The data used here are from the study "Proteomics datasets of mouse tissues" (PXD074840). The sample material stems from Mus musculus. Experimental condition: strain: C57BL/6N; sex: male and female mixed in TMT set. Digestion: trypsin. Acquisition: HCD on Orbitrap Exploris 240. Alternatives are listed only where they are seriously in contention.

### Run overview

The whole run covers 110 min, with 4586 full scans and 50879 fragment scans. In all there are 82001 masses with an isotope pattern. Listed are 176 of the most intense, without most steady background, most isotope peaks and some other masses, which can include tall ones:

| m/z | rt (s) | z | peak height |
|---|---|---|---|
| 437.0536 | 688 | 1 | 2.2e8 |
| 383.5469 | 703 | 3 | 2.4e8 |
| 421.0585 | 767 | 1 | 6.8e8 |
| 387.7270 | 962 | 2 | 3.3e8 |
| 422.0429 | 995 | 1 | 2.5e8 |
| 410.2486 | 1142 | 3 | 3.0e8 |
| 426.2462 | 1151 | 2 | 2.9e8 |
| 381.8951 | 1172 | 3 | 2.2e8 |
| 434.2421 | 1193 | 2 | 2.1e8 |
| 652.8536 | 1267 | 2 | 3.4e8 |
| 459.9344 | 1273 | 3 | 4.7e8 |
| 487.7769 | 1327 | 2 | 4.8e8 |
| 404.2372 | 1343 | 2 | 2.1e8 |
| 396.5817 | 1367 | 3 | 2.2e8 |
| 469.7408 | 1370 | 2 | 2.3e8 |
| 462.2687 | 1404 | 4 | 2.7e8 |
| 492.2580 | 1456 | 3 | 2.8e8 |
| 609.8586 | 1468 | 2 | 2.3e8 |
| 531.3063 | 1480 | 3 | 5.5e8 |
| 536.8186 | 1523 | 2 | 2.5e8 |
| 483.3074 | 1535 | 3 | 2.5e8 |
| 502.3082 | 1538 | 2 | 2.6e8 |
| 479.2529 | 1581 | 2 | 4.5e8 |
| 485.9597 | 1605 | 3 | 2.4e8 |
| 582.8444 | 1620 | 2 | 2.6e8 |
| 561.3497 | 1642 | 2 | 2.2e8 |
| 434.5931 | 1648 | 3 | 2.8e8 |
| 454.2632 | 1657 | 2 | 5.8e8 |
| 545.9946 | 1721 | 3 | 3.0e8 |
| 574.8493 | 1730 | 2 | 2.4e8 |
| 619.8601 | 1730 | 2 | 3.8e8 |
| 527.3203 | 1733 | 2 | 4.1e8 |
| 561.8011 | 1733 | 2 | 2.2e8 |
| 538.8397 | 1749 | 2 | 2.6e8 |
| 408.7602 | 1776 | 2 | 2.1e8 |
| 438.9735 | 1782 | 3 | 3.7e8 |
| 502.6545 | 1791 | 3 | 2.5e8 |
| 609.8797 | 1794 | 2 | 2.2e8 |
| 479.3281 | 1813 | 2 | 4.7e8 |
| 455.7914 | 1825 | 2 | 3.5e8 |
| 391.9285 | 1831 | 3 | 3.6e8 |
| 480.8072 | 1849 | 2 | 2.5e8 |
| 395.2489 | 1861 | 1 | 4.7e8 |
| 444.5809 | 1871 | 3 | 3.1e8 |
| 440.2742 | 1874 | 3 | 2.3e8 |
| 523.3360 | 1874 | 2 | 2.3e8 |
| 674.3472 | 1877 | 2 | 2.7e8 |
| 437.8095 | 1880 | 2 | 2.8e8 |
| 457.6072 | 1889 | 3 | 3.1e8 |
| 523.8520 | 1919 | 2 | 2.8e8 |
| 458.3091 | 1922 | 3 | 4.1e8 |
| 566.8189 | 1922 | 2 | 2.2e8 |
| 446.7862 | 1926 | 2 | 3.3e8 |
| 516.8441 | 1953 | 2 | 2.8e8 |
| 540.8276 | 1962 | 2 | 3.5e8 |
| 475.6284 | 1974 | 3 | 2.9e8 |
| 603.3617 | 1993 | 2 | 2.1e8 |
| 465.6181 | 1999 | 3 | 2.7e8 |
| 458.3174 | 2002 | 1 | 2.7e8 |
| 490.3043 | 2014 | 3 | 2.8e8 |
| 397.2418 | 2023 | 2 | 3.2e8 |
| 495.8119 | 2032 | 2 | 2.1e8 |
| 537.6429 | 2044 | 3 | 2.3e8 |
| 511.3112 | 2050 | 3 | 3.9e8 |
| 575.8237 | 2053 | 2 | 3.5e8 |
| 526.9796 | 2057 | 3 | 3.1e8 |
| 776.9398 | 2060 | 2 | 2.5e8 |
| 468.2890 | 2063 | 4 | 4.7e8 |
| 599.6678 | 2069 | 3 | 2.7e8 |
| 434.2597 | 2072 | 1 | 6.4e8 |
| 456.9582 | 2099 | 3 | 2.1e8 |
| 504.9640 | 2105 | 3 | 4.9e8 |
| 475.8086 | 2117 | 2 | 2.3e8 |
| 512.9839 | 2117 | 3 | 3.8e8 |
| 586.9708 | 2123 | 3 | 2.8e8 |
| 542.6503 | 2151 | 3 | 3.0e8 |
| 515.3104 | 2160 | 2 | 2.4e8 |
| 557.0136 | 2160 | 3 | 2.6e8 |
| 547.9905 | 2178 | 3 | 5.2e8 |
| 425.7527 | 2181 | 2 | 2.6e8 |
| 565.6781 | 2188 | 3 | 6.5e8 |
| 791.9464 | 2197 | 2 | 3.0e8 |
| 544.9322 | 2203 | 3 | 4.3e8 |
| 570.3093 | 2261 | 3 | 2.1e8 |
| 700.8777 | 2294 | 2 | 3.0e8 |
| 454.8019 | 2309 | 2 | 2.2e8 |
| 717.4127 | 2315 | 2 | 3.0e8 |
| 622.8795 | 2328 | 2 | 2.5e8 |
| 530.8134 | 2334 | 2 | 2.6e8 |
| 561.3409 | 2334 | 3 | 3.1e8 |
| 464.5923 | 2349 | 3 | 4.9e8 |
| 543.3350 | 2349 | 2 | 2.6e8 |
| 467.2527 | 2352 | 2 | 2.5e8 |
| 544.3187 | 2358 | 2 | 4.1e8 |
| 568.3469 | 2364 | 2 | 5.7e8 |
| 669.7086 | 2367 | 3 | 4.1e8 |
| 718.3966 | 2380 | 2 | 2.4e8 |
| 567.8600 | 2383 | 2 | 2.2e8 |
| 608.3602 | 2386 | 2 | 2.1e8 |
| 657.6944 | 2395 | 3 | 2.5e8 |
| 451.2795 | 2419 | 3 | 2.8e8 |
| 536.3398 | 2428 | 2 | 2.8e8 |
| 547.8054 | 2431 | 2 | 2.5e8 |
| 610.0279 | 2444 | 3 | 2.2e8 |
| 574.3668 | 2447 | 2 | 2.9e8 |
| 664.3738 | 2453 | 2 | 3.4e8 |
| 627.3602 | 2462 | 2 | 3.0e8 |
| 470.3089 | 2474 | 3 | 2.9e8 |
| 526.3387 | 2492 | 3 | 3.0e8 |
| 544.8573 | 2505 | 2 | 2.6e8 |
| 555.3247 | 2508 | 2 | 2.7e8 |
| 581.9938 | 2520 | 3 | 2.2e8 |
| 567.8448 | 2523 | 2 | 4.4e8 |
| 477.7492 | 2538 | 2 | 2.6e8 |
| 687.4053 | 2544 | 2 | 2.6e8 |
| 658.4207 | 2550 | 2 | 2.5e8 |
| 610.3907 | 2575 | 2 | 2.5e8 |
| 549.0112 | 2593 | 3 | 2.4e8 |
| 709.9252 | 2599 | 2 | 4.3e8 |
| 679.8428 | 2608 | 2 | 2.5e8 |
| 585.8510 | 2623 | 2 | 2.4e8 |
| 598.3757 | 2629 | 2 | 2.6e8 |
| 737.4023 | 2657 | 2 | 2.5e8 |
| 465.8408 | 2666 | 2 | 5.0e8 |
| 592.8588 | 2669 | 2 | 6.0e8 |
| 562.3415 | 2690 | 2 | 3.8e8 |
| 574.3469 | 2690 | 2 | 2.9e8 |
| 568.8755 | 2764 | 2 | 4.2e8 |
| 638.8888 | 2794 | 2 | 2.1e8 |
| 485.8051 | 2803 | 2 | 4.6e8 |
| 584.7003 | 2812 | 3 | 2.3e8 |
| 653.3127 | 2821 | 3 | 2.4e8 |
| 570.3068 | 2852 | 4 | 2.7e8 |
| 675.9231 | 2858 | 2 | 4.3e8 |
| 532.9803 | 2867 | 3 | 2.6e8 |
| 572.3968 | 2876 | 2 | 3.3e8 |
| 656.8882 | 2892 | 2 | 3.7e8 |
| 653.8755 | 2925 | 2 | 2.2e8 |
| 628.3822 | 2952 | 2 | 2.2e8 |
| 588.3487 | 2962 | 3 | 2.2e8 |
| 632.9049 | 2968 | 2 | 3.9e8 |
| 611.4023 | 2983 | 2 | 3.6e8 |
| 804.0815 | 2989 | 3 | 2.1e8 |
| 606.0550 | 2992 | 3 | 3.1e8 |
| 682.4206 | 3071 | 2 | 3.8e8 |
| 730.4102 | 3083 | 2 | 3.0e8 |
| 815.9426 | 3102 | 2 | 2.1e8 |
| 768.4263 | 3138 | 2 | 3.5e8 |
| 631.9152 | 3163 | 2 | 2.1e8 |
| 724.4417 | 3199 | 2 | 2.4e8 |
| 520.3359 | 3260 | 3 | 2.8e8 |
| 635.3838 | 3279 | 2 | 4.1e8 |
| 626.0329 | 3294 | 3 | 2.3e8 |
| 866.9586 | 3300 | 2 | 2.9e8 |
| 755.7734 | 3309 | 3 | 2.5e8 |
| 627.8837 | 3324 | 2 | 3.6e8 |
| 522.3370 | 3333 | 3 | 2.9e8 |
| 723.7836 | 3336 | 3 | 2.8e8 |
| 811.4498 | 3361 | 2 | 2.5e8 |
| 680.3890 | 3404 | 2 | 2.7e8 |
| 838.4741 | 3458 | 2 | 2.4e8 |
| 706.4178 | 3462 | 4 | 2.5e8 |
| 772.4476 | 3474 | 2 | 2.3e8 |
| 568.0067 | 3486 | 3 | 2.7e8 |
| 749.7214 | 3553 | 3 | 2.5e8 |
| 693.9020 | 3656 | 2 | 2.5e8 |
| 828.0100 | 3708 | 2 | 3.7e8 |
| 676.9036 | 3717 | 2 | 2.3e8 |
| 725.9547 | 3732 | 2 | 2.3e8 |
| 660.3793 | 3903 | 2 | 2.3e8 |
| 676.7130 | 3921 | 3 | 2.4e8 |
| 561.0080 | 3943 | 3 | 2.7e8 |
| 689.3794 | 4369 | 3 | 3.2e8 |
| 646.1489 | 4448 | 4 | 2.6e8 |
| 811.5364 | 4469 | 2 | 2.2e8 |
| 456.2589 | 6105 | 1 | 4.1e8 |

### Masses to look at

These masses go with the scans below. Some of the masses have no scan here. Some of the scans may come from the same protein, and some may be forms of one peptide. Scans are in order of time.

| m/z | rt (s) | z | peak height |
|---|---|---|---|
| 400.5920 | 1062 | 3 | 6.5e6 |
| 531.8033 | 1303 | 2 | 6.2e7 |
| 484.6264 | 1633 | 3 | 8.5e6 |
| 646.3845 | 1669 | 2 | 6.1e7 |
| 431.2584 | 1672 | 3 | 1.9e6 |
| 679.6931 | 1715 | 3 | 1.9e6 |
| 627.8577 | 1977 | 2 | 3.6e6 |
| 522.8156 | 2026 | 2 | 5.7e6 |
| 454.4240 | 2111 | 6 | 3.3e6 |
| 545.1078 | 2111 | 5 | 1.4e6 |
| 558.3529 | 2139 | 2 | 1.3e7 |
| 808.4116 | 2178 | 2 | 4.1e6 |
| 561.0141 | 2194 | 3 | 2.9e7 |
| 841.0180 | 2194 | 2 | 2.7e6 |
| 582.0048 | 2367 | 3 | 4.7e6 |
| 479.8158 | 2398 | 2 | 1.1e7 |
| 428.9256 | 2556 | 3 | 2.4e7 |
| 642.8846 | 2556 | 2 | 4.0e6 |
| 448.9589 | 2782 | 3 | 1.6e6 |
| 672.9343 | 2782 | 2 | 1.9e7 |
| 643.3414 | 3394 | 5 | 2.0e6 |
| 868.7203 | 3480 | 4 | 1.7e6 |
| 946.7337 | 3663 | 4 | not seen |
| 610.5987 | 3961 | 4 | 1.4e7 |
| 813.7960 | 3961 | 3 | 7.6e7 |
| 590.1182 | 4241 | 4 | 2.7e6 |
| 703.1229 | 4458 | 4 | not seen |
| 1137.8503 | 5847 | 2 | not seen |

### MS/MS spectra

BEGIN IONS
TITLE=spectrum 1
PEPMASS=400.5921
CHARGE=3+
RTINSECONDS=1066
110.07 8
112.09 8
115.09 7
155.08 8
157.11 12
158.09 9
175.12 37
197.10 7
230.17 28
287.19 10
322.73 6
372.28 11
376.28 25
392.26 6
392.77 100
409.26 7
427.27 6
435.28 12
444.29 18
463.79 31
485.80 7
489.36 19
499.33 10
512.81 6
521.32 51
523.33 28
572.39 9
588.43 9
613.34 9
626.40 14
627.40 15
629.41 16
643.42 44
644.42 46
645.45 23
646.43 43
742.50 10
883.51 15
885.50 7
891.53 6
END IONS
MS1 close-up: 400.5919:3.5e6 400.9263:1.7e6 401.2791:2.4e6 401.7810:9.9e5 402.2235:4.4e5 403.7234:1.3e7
Likeliest peptide: (+229.16)-K(+229.16)GPQGVR [probable]
From: Keratin, type I cytoskeletal 18 (Krt18, P05784) (or a close relative)
Matched peaks: Imm-R-NH3 at 112.09 | y1-H2O at 157.11 | y1-NH3 at 158.09 | y1 at 175.12 | whole tag at 230.17 | b2^2 at 322.73 | b4^2 at 435.28 | b5^2 at 463.79 | y6 at 613.34

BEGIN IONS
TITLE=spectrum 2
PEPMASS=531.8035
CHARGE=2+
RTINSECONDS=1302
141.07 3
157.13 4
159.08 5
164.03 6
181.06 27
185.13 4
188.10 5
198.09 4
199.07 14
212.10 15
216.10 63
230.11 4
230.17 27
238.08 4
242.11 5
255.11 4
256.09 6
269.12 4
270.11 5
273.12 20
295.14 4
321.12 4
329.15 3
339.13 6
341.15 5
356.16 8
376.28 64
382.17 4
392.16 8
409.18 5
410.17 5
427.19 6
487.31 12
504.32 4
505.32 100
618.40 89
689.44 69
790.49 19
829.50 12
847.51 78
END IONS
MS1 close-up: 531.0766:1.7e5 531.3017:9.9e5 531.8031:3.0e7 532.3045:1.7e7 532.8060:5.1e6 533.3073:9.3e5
Likeliest peptide: SQGTALEK(+229.16) [confident]
From: Malate dehydrogenase, cytoplasmic (Mdh1, P14152)
Matched peaks: GT-H2O internal at 141.07 | AL-CO internal at 157.13 | GT internal at 159.08 | AL internal at 185.13 | a2 at 188.10 | b2-H2O at 198.09 | b2-NH3 at 199.07 | GTA-H2O internal at 212.10 | b2 at 216.10 | GTA internal at 230.11 | whole tag at 230.17 | b3-H2O at 255.11 | b3-NH3 at 256.09 | b3 at 273.12 | b4-H2O at 356.16 | y1 at 376.28 | b5-H2O at 427.19 | y2-H2O at 487.31 | y2 at 505.32 | y3 at 618.40 | y4 at 689.44 | y5 at 790.49 | y6-H2O at 829.50 | y6 at 847.51

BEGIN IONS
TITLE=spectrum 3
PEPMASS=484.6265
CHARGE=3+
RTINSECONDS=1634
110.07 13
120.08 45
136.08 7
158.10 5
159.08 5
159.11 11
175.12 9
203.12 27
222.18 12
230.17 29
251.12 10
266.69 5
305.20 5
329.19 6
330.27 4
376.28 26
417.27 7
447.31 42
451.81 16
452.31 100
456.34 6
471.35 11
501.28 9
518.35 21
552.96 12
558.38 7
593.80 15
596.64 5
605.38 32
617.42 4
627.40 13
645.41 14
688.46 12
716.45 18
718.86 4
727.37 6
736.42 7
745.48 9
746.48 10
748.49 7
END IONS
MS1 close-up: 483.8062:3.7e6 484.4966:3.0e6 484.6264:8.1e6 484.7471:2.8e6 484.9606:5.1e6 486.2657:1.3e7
Likeliest peptide: K(+229.16)LSSAMSAAK(+229.16) [probable]; (+229.16)-KLSSAMSAAK(+229.16) [unlikely]
The site of the modification is ambiguous.
From: Malate dehydrogenase, cytoplasmic (Mdh1, P14152)
Matched peaks, taking the likeliest candidate: whole tag at 230.17 | a1 at 330.27 | y1 at 376.28 | y2 at 447.31 | b2 at 471.35 | y3 at 518.35 | b3 at 558.38 | y4 at 605.38 | a4 at 617.42 | b4-H2O at 627.40 | b4 at 645.41 | a5 at 688.46 | b5 at 716.45 | y5 at 736.42

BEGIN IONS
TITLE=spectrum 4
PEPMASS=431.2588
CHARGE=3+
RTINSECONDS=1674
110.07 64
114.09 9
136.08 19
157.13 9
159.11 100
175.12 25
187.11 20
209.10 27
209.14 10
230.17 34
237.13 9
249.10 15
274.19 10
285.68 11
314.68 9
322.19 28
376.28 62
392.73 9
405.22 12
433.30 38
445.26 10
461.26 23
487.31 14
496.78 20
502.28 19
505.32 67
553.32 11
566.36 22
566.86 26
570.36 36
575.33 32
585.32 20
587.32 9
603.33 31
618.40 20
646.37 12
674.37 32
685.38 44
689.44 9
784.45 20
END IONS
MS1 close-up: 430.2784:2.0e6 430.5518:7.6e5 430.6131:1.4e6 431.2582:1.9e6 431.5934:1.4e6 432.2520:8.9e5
Relative to scan 2, the neutral mass is about 229.16 Da heavier. The peaks in common include scan 2's y1, y2, y3 and y4. Shifted by that mass: that scan's b2 to 445.26, b3 to 502.28.
Likeliest peptide: (+229.16)-SQGTALEK(+229.16) [confident]
From: Malate dehydrogenase, cytoplasmic (Mdh1, P14152)
Matched peaks: whole tag at 230.17 | y1 at 376.28 | b2 at 445.26 | y2-H2O at 487.31 | b3 at 502.28 | y2 at 505.32 | a4 at 575.33 | b4-H2O at 585.32 | b4 at 603.33 | y3 at 618.40 | a5 at 646.37 | b5 at 674.37 | y4 at 689.44

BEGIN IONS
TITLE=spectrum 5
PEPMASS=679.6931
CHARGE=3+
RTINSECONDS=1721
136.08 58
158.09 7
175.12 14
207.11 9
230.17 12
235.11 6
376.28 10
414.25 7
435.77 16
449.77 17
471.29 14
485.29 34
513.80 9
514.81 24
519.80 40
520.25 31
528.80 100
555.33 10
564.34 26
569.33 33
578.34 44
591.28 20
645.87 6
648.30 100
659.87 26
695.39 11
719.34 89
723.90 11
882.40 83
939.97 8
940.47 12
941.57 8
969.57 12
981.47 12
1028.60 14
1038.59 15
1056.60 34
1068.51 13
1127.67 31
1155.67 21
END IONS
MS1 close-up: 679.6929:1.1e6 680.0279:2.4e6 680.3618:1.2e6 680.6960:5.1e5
Likeliest peptide: (+229.16)-VRPASSAASVYAGAGGSGSR [confident]
From: Keratin, type I cytoskeletal 18 (Krt18, P05784) (or a close relative)
Matched peaks: Imm-Y at 136.08 | y1-NH3 at 158.09 | y1 at 175.12 | YA-CO internal at 207.11 | whole tag at 230.17 | YA internal at 235.11 | b6^2 at 414.25 | b7^2 at 449.77 | b8^2 at 485.29 | b9-H2O^2 at 519.80 | y6 at 520.25 | b9^2 at 528.80 | b10-H2O^2 at 569.33 | b10^2 at 578.34 | y7 at 591.28 | y8 at 648.30 | b11^2 at 659.87 | b12^2 at 695.39 | y9 at 719.34 | b13^2 at 723.90 | y10 at 882.40 | a8 at 941.57 | b8 at 969.57 | y11 at 981.47 | a9 at 1028.60 | b9-H2O at 1038.59 | b9 at 1056.60 | y12 at 1068.51 | a10 at 1127.67 | b10 at 1155.67

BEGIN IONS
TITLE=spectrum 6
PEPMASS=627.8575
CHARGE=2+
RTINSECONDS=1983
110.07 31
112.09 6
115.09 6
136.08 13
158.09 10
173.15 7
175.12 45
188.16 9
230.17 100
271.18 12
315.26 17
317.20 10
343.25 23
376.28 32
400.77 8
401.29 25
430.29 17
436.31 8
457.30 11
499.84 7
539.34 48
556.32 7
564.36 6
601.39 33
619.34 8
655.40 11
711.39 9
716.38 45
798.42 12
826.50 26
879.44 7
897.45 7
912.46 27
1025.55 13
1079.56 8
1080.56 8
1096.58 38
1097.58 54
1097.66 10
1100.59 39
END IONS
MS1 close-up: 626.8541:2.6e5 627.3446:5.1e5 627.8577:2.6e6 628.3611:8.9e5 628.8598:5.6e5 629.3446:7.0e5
Likeliest peptide: (+229.16)-LNSGDYK(+229.16) [confident]
From: Staphylococcal nuclease domain-containing protein 1 (Snd1, Q78PY7)
Matched peaks: Imm-Y at 136.08 | whole tag at 230.17 | a1 at 315.26 | b1 at 343.25 | y1 at 376.28 | b2 at 457.30 | y2 at 539.34 | precursor-NH3^2 at 619.34 | y4 at 711.39 | b5 at 716.38 | y5 at 798.42 | b6 at 879.44 | y6 at 912.46

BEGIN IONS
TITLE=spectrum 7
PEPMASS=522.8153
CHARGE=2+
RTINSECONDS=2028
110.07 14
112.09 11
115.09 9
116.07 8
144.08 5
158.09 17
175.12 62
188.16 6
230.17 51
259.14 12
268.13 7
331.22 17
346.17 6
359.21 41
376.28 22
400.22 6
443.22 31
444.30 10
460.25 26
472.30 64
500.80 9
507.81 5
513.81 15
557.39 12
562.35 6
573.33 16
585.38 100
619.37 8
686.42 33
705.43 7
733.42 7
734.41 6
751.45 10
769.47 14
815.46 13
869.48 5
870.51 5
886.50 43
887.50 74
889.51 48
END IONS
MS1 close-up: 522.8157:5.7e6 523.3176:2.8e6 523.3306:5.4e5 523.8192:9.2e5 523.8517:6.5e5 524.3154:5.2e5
Likeliest peptide: (+229.16)-EILPSTR [confident]
From: Staphylococcal nuclease domain-containing protein 1 (Snd1, Q78PY7)
Matched peaks: Imm-R-NH3 at 112.09 | y1-NH3 at 158.09 | y1 at 175.12 | whole tag at 230.17 | y2-NH3 at 259.14 | a1 at 331.22 | y3-NH3 at 346.17 | b1 at 359.21 | y4-NH3 at 443.22 | a2 at 444.30 | y4 at 460.25 | b2 at 472.30 | precursor-H2O^2 at 513.81 | a3 at 557.39 | y5 at 573.33 | b3 at 585.38 | y6 at 686.42 | b5-H2O at 751.45 | b5 at 769.47 | b6 at 870.51

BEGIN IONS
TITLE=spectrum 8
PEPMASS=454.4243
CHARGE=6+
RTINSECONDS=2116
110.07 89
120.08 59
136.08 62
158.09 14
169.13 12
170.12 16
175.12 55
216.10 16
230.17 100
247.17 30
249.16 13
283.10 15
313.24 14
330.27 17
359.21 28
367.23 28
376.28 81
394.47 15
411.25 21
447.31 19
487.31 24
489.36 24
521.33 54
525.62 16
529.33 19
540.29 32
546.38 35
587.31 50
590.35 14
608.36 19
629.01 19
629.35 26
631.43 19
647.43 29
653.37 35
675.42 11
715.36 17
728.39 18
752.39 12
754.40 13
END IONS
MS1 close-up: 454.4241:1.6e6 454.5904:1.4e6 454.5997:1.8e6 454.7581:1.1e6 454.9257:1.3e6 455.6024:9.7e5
Likeliest peptide: (+229.16)-HFVDSHHQK(+229.16)PVNAIIEHVR [probable]
From: Staphylococcal nuclease domain-containing protein 1 (Snd1, Q78PY7)
Matched peaks: Imm-H at 110.07 | Imm-F at 120.08 | y1-NH3 at 158.09 | y1 at 175.12 | whole tag at 230.17 | b1 at 367.23 | y3 at 411.25 | b9^3 at 525.62 | y4 at 540.29 | b12^3 at 629.01 | b12^3+i at 629.35 | y5 at 653.37 | b4 at 728.39
Likely co-fragmented peptide: (+229.16)-EPMQTGIK(+229.16), 3+, precursor 454.60. Ions: y1 at 376.28 | y2 at 489.36 | y3 at 546.38 | b3 at 587.31 | y4 at 647.43 | b4 at 715.36

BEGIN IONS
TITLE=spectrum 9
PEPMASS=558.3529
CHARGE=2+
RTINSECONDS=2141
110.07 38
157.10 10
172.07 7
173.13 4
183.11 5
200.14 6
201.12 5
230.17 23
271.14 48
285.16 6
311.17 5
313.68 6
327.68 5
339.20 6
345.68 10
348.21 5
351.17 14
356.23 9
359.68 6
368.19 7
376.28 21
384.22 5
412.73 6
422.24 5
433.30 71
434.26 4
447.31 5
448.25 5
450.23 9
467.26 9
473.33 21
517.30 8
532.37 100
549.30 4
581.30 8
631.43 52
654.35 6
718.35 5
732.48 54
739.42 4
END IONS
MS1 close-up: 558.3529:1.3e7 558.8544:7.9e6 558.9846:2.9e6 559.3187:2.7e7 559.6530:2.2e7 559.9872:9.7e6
Likeliest peptide: VGNLTVVGK(+229.16) [confident]
From: Aspartate aminotransferase, cytoplasmic (Got1, P05201)
Matched peaks: b2 at 157.10 | GN internal at 172.07 | TV-CO internal at 173.13 | TV-H2O internal at 183.11 | TV internal at 201.12 | whole tag at 230.17 | b3 at 271.14 | GNL internal at 285.16 | a4 at 356.23 | y1 at 376.28 | b4 at 384.22 | y2 at 433.30 | b5-H2O at 467.26 | y3 at 532.37 | y4 at 631.43 | y5 at 732.48

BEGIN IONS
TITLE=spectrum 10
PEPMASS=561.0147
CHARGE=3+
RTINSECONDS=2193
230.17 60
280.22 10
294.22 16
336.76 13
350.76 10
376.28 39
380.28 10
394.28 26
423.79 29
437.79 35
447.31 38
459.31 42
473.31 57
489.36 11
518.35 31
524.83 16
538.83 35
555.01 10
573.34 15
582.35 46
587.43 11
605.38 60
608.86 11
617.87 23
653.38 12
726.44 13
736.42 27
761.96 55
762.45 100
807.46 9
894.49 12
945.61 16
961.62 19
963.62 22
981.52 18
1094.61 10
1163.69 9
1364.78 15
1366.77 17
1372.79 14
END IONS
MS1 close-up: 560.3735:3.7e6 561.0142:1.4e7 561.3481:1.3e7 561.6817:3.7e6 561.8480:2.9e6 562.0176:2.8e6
Against scan 3, the neutral mass is about 229.16 Da heavier. The peaks in common include scan 3's y1, y2, y3, y4 and y5. Moved by the same mass: scan 3's b5 to 945.61.
Likeliest peptide: (+229.16)-K(+229.16)LSSAMSAAK(+229.16) [confident]
From: Malate dehydrogenase, cytoplasmic (Mdh1, P14152)
Matched peaks: whole tag at 230.17 | b1^2 at 294.22 | b2^2 at 350.76 | y1 at 376.28 | b3^2 at 394.28 | b4^2 at 437.79 | y2 at 447.31 | b5^2 at 473.31 | y3 at 518.35 | b6^2 at 538.83 | precursor-H2O^3 at 555.01 | b7-H2O^2 at 573.34 | b7^2 at 582.35 | b1 at 587.43 | y4 at 605.38 | b8-H2O^2 at 608.86 | b8^2 at 617.87 | b9^2 at 653.38 | y5 at 736.42 | y6 at 807.46 | y7 at 894.49 | b5 at 945.61 | y8 at 981.52 | y9 at 1094.61 | b7 at 1163.69

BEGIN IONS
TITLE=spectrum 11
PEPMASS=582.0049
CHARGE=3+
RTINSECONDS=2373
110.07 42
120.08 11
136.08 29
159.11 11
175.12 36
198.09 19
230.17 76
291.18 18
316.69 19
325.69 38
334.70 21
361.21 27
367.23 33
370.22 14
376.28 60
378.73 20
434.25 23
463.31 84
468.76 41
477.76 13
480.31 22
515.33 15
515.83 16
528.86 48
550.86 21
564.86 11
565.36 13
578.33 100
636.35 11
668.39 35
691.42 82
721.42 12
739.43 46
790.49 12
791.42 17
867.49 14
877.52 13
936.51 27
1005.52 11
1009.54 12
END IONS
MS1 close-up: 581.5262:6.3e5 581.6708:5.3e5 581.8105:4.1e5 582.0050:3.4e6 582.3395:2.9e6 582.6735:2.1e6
Likeliest peptide: (+229.16)-HLTSAQSVLDSK(+229.16) [confident]
From: 3-beta-hydroxysteroid-Delta(8),Delta(7)-isomerase (Ebp, P70245)
Matched peaks: Imm-H at 110.07 | whole tag at 230.17 | b3^2 at 291.18 | b4-H2O^2 at 325.69 | b4^2 at 334.70 | b5-H2O^2 at 361.21 | b1 at 367.23 | b5^2 at 370.22 | y1 at 376.28 | b6^2 at 434.25 | y2 at 463.31 | b7-H2O^2 at 468.76 | b7^2 at 477.76 | b2 at 480.31 | y3 at 578.33 | b4 at 668.39 | y4 at 691.42 | b5-H2O at 721.42 | b5 at 739.43 | y5 at 790.49 | b6 at 867.49 | y6 at 877.52 | b7-H2O at 936.51

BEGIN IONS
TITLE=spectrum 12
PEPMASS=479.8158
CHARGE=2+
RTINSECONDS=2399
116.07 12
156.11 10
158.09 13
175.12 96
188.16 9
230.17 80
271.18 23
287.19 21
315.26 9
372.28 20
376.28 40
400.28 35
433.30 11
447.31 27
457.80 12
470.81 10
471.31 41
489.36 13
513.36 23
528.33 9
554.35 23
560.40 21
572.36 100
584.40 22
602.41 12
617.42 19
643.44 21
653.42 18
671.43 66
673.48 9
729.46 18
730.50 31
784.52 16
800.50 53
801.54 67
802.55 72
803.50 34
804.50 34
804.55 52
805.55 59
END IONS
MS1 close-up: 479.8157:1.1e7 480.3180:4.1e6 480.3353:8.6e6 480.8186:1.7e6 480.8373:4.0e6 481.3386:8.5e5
Likeliest peptide: (+229.16)-GLATVIR [confident]
From: Staphylococcal nuclease domain-containing protein 1 (Snd1, Q78PY7) (or a close relative)
Matched peaks: y1-NH3 at 158.09 | y1 at 175.12 | whole tag at 230.17 | y2-NH3 at 271.18 | b1 at 287.19 | a2 at 372.28 | b2 at 400.28 | precursor-H2O^2 at 470.81 | b3 at 471.31 | b4-H2O at 554.35 | b4 at 572.36 | a5 at 643.44 | b5-H2O at 653.42 | b5 at 671.43 | b6 at 784.52

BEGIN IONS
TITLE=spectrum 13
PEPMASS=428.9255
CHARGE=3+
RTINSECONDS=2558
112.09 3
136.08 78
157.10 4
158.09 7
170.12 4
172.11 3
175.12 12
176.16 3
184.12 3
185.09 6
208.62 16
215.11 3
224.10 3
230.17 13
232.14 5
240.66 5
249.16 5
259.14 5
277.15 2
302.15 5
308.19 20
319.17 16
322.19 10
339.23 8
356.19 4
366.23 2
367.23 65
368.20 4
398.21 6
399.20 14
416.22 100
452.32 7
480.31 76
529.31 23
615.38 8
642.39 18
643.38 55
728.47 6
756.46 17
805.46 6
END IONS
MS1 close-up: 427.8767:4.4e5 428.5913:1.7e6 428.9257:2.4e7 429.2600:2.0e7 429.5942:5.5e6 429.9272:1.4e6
Likeliest peptide: (+229.16)-HIYLLPSGR [confident]
From: Aspartate aminotransferase, cytoplasmic (Got1, P05201)
Matched peaks: Imm-R-NH3 at 112.09 | Imm-Y at 136.08 | PS-CO internal at 157.10 | y1-NH3 at 158.09 | y1 at 175.12 | b1^2 at 184.12 | PS internal at 185.09 | y4^2 at 208.62 | y2-NH3 at 215.11 | whole tag at 230.17 | y2 at 232.14 | b2^2 at 240.66 | IY-CO internal at 249.16 | IY internal at 277.15 | y3-NH3 at 302.15 | y3 at 319.17 | b3^2 at 322.19 | a1 at 339.23 | b1 at 367.23 | y4-H2O at 398.21 | y4-NH3 at 399.20 | y4 at 416.22 | a2 at 452.32 | b2 at 480.31 | y5 at 529.31 | a3 at 615.38 | y6 at 642.39 | b3 at 643.38 | a4 at 728.47 | b4 at 756.46 | y7 at 805.46

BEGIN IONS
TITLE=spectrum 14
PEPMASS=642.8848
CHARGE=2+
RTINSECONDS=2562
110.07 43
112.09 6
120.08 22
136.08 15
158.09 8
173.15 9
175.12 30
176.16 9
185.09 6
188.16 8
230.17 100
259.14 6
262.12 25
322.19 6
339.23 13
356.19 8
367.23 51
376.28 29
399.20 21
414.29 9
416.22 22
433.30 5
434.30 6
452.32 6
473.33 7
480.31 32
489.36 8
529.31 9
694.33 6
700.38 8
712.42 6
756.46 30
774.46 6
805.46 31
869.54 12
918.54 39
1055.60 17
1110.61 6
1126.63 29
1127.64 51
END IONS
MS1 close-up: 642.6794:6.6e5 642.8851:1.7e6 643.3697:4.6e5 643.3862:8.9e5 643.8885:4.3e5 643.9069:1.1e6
Same neutral mass as scan 13, in a different charge state and at about the same time. Recurring here: that scan's b1, b2, b4, y1, y4, y5 and y7.
Likeliest peptide: (+229.16)-HIYLLPSGR [confident]
From: Aspartate aminotransferase, cytoplasmic (Got1, P05201)
Matched peaks: Imm-H at 110.07 | Imm-R-NH3 at 112.09 | Imm-Y at 136.08 | y1-NH3 at 158.09 | y1 at 175.12 | PS internal at 185.09 | whole tag at 230.17 | a1 at 339.23 | b1 at 367.23 | y4-NH3 at 399.20 | y4 at 416.22 | a2 at 452.32 | b2 at 480.31 | y5 at 529.31 | b4 at 756.46 | y7 at 805.46 | b5 at 869.54 | y8 at 918.54

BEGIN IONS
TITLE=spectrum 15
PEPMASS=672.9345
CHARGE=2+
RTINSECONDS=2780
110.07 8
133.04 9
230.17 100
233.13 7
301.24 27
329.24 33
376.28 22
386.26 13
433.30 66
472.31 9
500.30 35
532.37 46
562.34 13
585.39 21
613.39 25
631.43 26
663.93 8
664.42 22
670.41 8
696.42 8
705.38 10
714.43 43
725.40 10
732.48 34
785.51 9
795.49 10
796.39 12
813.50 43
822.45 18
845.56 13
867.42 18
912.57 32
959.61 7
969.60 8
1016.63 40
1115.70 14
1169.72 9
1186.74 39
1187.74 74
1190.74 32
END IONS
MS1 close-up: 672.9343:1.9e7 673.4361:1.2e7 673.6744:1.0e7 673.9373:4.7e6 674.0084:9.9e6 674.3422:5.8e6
Against scan 9, this peptide measures about 229.16 Da heavier. The peaks in common include scan 9's y1, y2, y3, y4 and y5. Shifted by that mass: that scan's b2 to 386.26, b3 to 500.30, b4 to 613.39.
Likeliest peptide: (+229.16)-VGNLTVVGK(+229.16) [confident]
From: Aspartate aminotransferase, cytoplasmic (Got1, P05201)
Matched peaks: whole tag at 230.17 | a1 at 301.24 | b1 at 329.24 | y1 at 376.28 | b2 at 386.26 | y2 at 433.30 | a3 at 472.31 | b3 at 500.30 | y3 at 532.37 | a4 at 585.39 | b4 at 613.39 | y4 at 631.43 | precursor-H2O^2 at 663.93 | precursor-NH3^2 at 664.42 | b5-H2O at 696.42 | b5 at 714.43 | y5 at 732.48 | a6 at 785.51 | b6-H2O at 795.49 | b6 at 813.50 | y6 at 845.56 | b7 at 912.57 | y7 at 959.61 | b8 at 969.60 | y8 at 1016.63
Likely co-fragmented peptide: (+229.16)-GYVSC(+57.02)ALGC(+57.02)PYEGK(+229.16), 3+, precursor 673.67. Ions: y3 at 562.34 | y4 at 725.40 | b5 at 796.39 | y5 at 822.45 | b6 at 867.42

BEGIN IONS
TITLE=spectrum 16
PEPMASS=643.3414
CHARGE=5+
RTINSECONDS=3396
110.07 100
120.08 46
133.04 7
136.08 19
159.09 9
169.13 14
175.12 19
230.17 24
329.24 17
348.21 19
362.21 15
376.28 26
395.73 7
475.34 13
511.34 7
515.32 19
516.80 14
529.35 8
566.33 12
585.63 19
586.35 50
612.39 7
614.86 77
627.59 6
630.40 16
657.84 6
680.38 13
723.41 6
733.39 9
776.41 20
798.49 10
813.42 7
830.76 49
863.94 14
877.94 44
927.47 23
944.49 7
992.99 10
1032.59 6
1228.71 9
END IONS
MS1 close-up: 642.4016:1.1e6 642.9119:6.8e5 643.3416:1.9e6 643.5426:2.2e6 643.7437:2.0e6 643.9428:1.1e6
Likeliest peptide: (+229.16)-VWAHYEERPVEEVMPVLEEK(+229.16)ER [confident]
From: Staphylococcal nuclease domain-containing protein 1 (Snd1, Q78PY7)
Matched peaks: Imm-H at 110.07 | Imm-Y at 136.08 | Imm-W at 159.09 | y1 at 175.12 | whole tag at 230.17 | b1 at 329.24 | b4^2 at 362.21 | y4^2 at 395.73 | b2 at 515.32 | y6^2 at 516.80 | y7^2 at 566.33 | b12^3 at 585.63 | b3 at 586.35 | y8^2 at 614.86 | y9^2 at 680.38 | b4 at 723.41 | y16^3 at 733.39 | y17^3 at 776.41 | b11^2 at 813.42 | y18^3 at 830.76 | b12^2 at 877.94 | b13^2 at 927.47 | b14^2 at 992.99 | y6 at 1032.59 | y8 at 1228.71

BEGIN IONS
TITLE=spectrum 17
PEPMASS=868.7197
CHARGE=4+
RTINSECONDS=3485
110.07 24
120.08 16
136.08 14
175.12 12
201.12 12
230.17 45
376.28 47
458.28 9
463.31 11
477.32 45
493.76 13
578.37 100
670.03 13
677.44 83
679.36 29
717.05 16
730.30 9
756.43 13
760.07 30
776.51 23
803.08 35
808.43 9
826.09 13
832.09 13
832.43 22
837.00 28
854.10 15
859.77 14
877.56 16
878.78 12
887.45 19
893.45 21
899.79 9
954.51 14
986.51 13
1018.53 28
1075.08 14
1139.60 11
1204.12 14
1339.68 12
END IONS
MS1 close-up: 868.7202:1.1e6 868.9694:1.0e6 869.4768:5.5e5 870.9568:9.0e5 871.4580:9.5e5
Likeliest peptide: (+229.16)-NREELDK(+229.16)YWSQQIEESTTVVTTK(+229.16) [confident]
From: Keratin, type I cytoskeletal 18 (Krt18, P05784) (or a close relative)
Matched peaks: Imm-Y at 136.08 | TV internal at 201.12 | whole tag at 230.17 | y1 at 376.28 | y2 at 477.32 | b6^2 at 493.76 | y3 at 578.37 | y4 at 677.44 | b12^3 at 679.36 | b13^3 at 717.05 | b14^3 at 760.07 | y5 at 776.51 | b15^3 at 803.08 | b16^3 at 832.09 | b16^3+i at 832.43 | y6 at 877.56 | b11^2 at 954.51 | b6 at 986.51 | b12^2 at 1018.53 | b13^2 at 1075.08 | b14^2 at 1139.60 | b15^2 at 1204.12 | b18-H2O^2 at 1339.68

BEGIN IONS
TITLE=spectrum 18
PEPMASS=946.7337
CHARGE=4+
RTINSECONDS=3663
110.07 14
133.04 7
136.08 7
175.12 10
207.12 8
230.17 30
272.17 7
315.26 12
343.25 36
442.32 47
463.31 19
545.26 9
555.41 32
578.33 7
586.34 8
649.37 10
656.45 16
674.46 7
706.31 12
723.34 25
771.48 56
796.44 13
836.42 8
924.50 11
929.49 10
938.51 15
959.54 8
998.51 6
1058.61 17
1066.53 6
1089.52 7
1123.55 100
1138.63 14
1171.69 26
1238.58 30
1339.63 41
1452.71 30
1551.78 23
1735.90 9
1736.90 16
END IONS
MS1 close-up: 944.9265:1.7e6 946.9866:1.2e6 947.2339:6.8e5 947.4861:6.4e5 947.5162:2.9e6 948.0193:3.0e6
Likeliest peptide: (+229.16)-DIQNTQC(+57.02)LLNVEHLSASC(+57.02)PHVTLQFADSK(+229.16) [probable]
From: Staphylococcal nuclease domain-containing protein 1 (Snd1, Q78PY7)
Matched peaks: Imm-H at 110.07 | Imm-C(cam) at 133.04 | whole tag at 230.17 | y2 at 463.31 | y3 at 578.33 | b3 at 586.34 | y4 at 649.37 | y5 at 796.44 | y6 at 924.50 | b6 at 929.49 | b7 at 1089.52 | y8 at 1138.63
Likely co-fragmented peptide: (+229.16)-LVITNGMVIPNYSSR, 2+, precursor 947.03. Ions: y1 at 175.12 | b2 at 442.32 | b3 at 555.41 | b4 at 656.45 | y6 at 723.34 | y7 at 836.42 | y9 at 1066.53 | y10 at 1123.55

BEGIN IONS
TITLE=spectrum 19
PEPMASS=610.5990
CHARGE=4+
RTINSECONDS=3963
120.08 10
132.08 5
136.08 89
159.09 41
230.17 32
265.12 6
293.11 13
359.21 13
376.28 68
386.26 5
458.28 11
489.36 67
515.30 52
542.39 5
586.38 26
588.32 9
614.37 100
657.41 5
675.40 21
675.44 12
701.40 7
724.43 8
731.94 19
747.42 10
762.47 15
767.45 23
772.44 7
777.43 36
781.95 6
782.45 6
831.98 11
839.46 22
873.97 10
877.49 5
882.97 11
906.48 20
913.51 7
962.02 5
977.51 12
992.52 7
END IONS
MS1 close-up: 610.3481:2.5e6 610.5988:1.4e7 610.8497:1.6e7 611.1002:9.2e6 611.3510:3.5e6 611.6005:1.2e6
Likeliest peptide: (+229.16)-EVGVYEALK(+229.16)DDSWLK(+229.16) [confident]
From: Malate dehydrogenase, cytoplasmic (Mdh1, P14152)
Matched peaks: Imm-Y at 136.08 | Imm-W at 159.09 | whole tag at 230.17 | YE-CO internal at 265.12 | YE internal at 293.11 | b1 at 359.21 | y1 at 376.28 | b2 at 458.28 | y2 at 489.36 | b3 at 515.30 | ALK(+229.16) internal at 542.39 | a4 at 586.38 | K(+229.16)DD internal at 588.32 | b4 at 614.37 | ALK(+229.16)D internal at 657.41 | y7^2 at 675.40 | y3 at 675.44 | LK(+229.16)DD internal at 701.40 | b9^2 at 724.43 | y8^2 at 731.94 | y4 at 762.47 | y9^2 at 767.45 | b5 at 777.43 | b10^2 at 781.95 | b10^2+i at 782.45 | y10^2 at 831.98 | b11^2 at 839.46 | b12-H2O^2 at 873.97 | y5 at 877.49 | b12^2 at 882.97 | b6 at 906.48 | y11^2 at 913.51 | b7 at 977.51 | y6 at 992.52

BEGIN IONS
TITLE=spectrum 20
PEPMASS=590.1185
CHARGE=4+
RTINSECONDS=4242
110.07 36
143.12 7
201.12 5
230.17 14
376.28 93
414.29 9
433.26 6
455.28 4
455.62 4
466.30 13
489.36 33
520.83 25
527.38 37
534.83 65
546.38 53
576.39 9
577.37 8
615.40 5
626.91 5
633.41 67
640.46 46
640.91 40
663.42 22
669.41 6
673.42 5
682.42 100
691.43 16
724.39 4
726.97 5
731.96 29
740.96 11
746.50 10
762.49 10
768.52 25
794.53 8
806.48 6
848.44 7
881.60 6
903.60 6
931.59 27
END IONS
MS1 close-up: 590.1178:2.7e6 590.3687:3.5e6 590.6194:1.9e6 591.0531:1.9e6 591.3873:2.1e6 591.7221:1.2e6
Likeliest peptide: (+229.16)-ALLLPGHHLVTVMLSGIK(+229.16) [confident]
From: Staphylococcal nuclease domain-containing protein 1 (Snd1, Q78PY7)
Matched peaks: Imm-H at 110.07 | VT internal at 201.12 | whole tag at 230.17 | y1 at 376.28 | b2 at 414.29 | b7^2 at 466.30 | y2 at 489.36 | b3 at 527.38 | b8^2 at 534.83 | y3 at 546.38 | y4-H2O at 615.40 | y4 at 633.41 | b4 at 640.46 | b10^2 at 640.91 | b11-H2O^2 at 682.42 | b11^2 at 691.43 | b12-H2O^2 at 731.96 | b12^2 at 740.96 | y5 at 746.50 | b6 at 794.53 | b13^2 at 806.48 | a7 at 903.60 | b7 at 931.59
Likely co-fragmented peptide: (+229.16)-LALIQLQVSSIK(+229.16), 3+, precursor 591.05. Ions: y3 at 576.39 | y4 at 663.42 | y5 at 762.49 | b5 at 768.52 | b6 at 881.60

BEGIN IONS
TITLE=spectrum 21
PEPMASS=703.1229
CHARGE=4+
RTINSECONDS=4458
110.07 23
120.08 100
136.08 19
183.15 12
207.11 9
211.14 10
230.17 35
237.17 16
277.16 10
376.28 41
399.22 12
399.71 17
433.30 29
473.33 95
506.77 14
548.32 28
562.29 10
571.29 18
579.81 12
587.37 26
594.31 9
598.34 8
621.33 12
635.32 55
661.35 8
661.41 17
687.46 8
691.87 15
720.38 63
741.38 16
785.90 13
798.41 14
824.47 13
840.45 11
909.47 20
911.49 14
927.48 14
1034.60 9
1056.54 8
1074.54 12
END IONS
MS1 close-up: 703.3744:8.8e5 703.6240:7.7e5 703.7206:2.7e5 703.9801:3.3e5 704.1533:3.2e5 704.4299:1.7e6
Likeliest peptide: (+229.16)-GTWSHITEQIGMFSFTGLNPK(+229.16) [confident]
From: Aspartate aminotransferase, cytoplasmic (Got1, P05201)
Matched peaks: Imm-H at 110.07 | Imm-F at 120.08 | whole tag at 230.17 | y2^2 at 237.17 | y1 at 376.28 | b5^2 at 399.71 | y2 at 473.33 | b7^2 at 506.77 | b8-H2O^2 at 562.29 | b8^2 at 571.29 | y3 at 587.37 | b9^2 at 635.32 | b4 at 661.35 | b10^2 at 691.87 | b11^2 at 720.38 | b12^2 at 785.90 | b5 at 798.41 | b6 at 911.49

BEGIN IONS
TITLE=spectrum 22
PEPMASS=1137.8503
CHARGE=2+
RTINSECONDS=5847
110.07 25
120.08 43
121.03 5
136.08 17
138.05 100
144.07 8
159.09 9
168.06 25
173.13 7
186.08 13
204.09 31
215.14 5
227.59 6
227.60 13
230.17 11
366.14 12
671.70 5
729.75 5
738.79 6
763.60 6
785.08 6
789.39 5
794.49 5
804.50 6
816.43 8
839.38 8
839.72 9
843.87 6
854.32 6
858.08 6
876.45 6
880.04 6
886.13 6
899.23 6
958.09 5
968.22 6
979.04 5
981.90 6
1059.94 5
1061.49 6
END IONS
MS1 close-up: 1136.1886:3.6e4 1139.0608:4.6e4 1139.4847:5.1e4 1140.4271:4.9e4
Likeliest peptide: unknown

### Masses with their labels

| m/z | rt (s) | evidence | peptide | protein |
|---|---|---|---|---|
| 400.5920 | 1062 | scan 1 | (+229.16)-K(+229.16)GPQGVR | Krt18 (or a close relative) |
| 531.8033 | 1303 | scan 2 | SQGTALEK(+229.16) | Mdh1 |
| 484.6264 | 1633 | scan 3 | K(+229.16)LSSAMSAAK(+229.16) (site uncertain) | Mdh1 |
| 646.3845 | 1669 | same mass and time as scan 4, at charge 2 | (+229.16)-SQGTALEK(+229.16) | Mdh1 |
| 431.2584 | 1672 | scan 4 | (+229.16)-SQGTALEK(+229.16) | Mdh1 |
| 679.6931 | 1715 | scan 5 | (+229.16)-VRPASSAASVYAGAGGSGSR | Krt18 (or a close relative) |
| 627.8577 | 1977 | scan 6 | (+229.16)-LNSGDYK(+229.16) | Snd1 |
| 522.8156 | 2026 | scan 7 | (+229.16)-EILPSTR | Snd1 |
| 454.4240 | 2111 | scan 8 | (+229.16)-HFVDSHHQK(+229.16)PVNAIIEHVR | Snd1 |
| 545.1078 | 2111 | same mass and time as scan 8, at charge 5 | (+229.16)-HFVDSHHQK(+229.16)PVNAIIEHVR | Snd1 |
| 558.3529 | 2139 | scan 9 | VGNLTVVGK(+229.16) | Got1 |
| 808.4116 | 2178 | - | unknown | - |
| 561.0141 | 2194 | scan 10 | (+229.16)-K(+229.16)LSSAMSAAK(+229.16) | Mdh1 |
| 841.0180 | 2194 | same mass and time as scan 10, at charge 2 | (+229.16)-K(+229.16)LSSAMSAAK(+229.16) | Mdh1 |
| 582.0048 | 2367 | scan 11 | (+229.16)-HLTSAQSVLDSK(+229.16) | Ebp |
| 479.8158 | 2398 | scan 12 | (+229.16)-GLATVIR | Snd1 (or a close relative) |
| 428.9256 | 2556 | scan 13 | (+229.16)-HIYLLPSGR | Got1 |
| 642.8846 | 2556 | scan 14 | (+229.16)-HIYLLPSGR | Got1 |
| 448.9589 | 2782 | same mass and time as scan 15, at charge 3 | (+229.16)-VGNLTVVGK(+229.16) | Got1 |
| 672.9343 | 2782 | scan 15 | (+229.16)-VGNLTVVGK(+229.16) | Got1 |
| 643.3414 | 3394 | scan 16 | (+229.16)-VWAHYEERPVEEVMPVLEEK(+229.16)ER | Snd1 |
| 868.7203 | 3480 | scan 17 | (+229.16)-NREELDK(+229.16)YWSQQIEESTTVVTTK(+229.16) | Krt18 (or a close relative) |
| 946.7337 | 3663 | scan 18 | (+229.16)-DIQNTQC(+57.02)LLNVEHLSASC(+57.02)PHVTLQFADSK(+229.16) | Snd1 |
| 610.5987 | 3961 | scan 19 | (+229.16)-EVGVYEALK(+229.16)DDSWLK(+229.16) | Mdh1 |
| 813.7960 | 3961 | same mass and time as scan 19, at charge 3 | (+229.16)-EVGVYEALK(+229.16)DDSWLK(+229.16) | Mdh1 |
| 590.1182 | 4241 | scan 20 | (+229.16)-ALLLPGHHLVTVMLSGIK(+229.16) | Snd1 |
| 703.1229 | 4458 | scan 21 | (+229.16)-GTWSHITEQIGMFSFTGLNPK(+229.16) | Got1 |
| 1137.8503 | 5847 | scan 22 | unknown | - |

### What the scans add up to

- Scans 1, 5 and 17: 3 peptides of Keratin, type I cytoskeletal 18 (Krt18, P05784). These scans cover residues 27-46, 111-117 and 256-278 of its 423 residues.
- Scans 2, 3, 4, 10 and 19: 3 peptides of Malate dehydrogenase, cytoplasmic (Mdh1, P14152). These scans cover residues 111-118, 206-220 and 239-248 of its 334 residues.
- Scans 6, 7, 8, 12, 16, 18 and 20: 7 peptides of Staphylococcal nuclease domain-containing protein 1 (Snd1, Q78PY7). These scans cover residues 185-203, 210-227, 360-366, 458-464, 657-678, 770-776 and 820-848 of its 910 residues. 1 of the peptides could also come from a close relative.
- Scans 9, 13, 14, 15 and 21: 3 peptides of Aspartate aminotransferase, cytoplasmic (Got1, P05201). These scans cover residues 268-276, 349-369 and 379-387 of its 413 residues.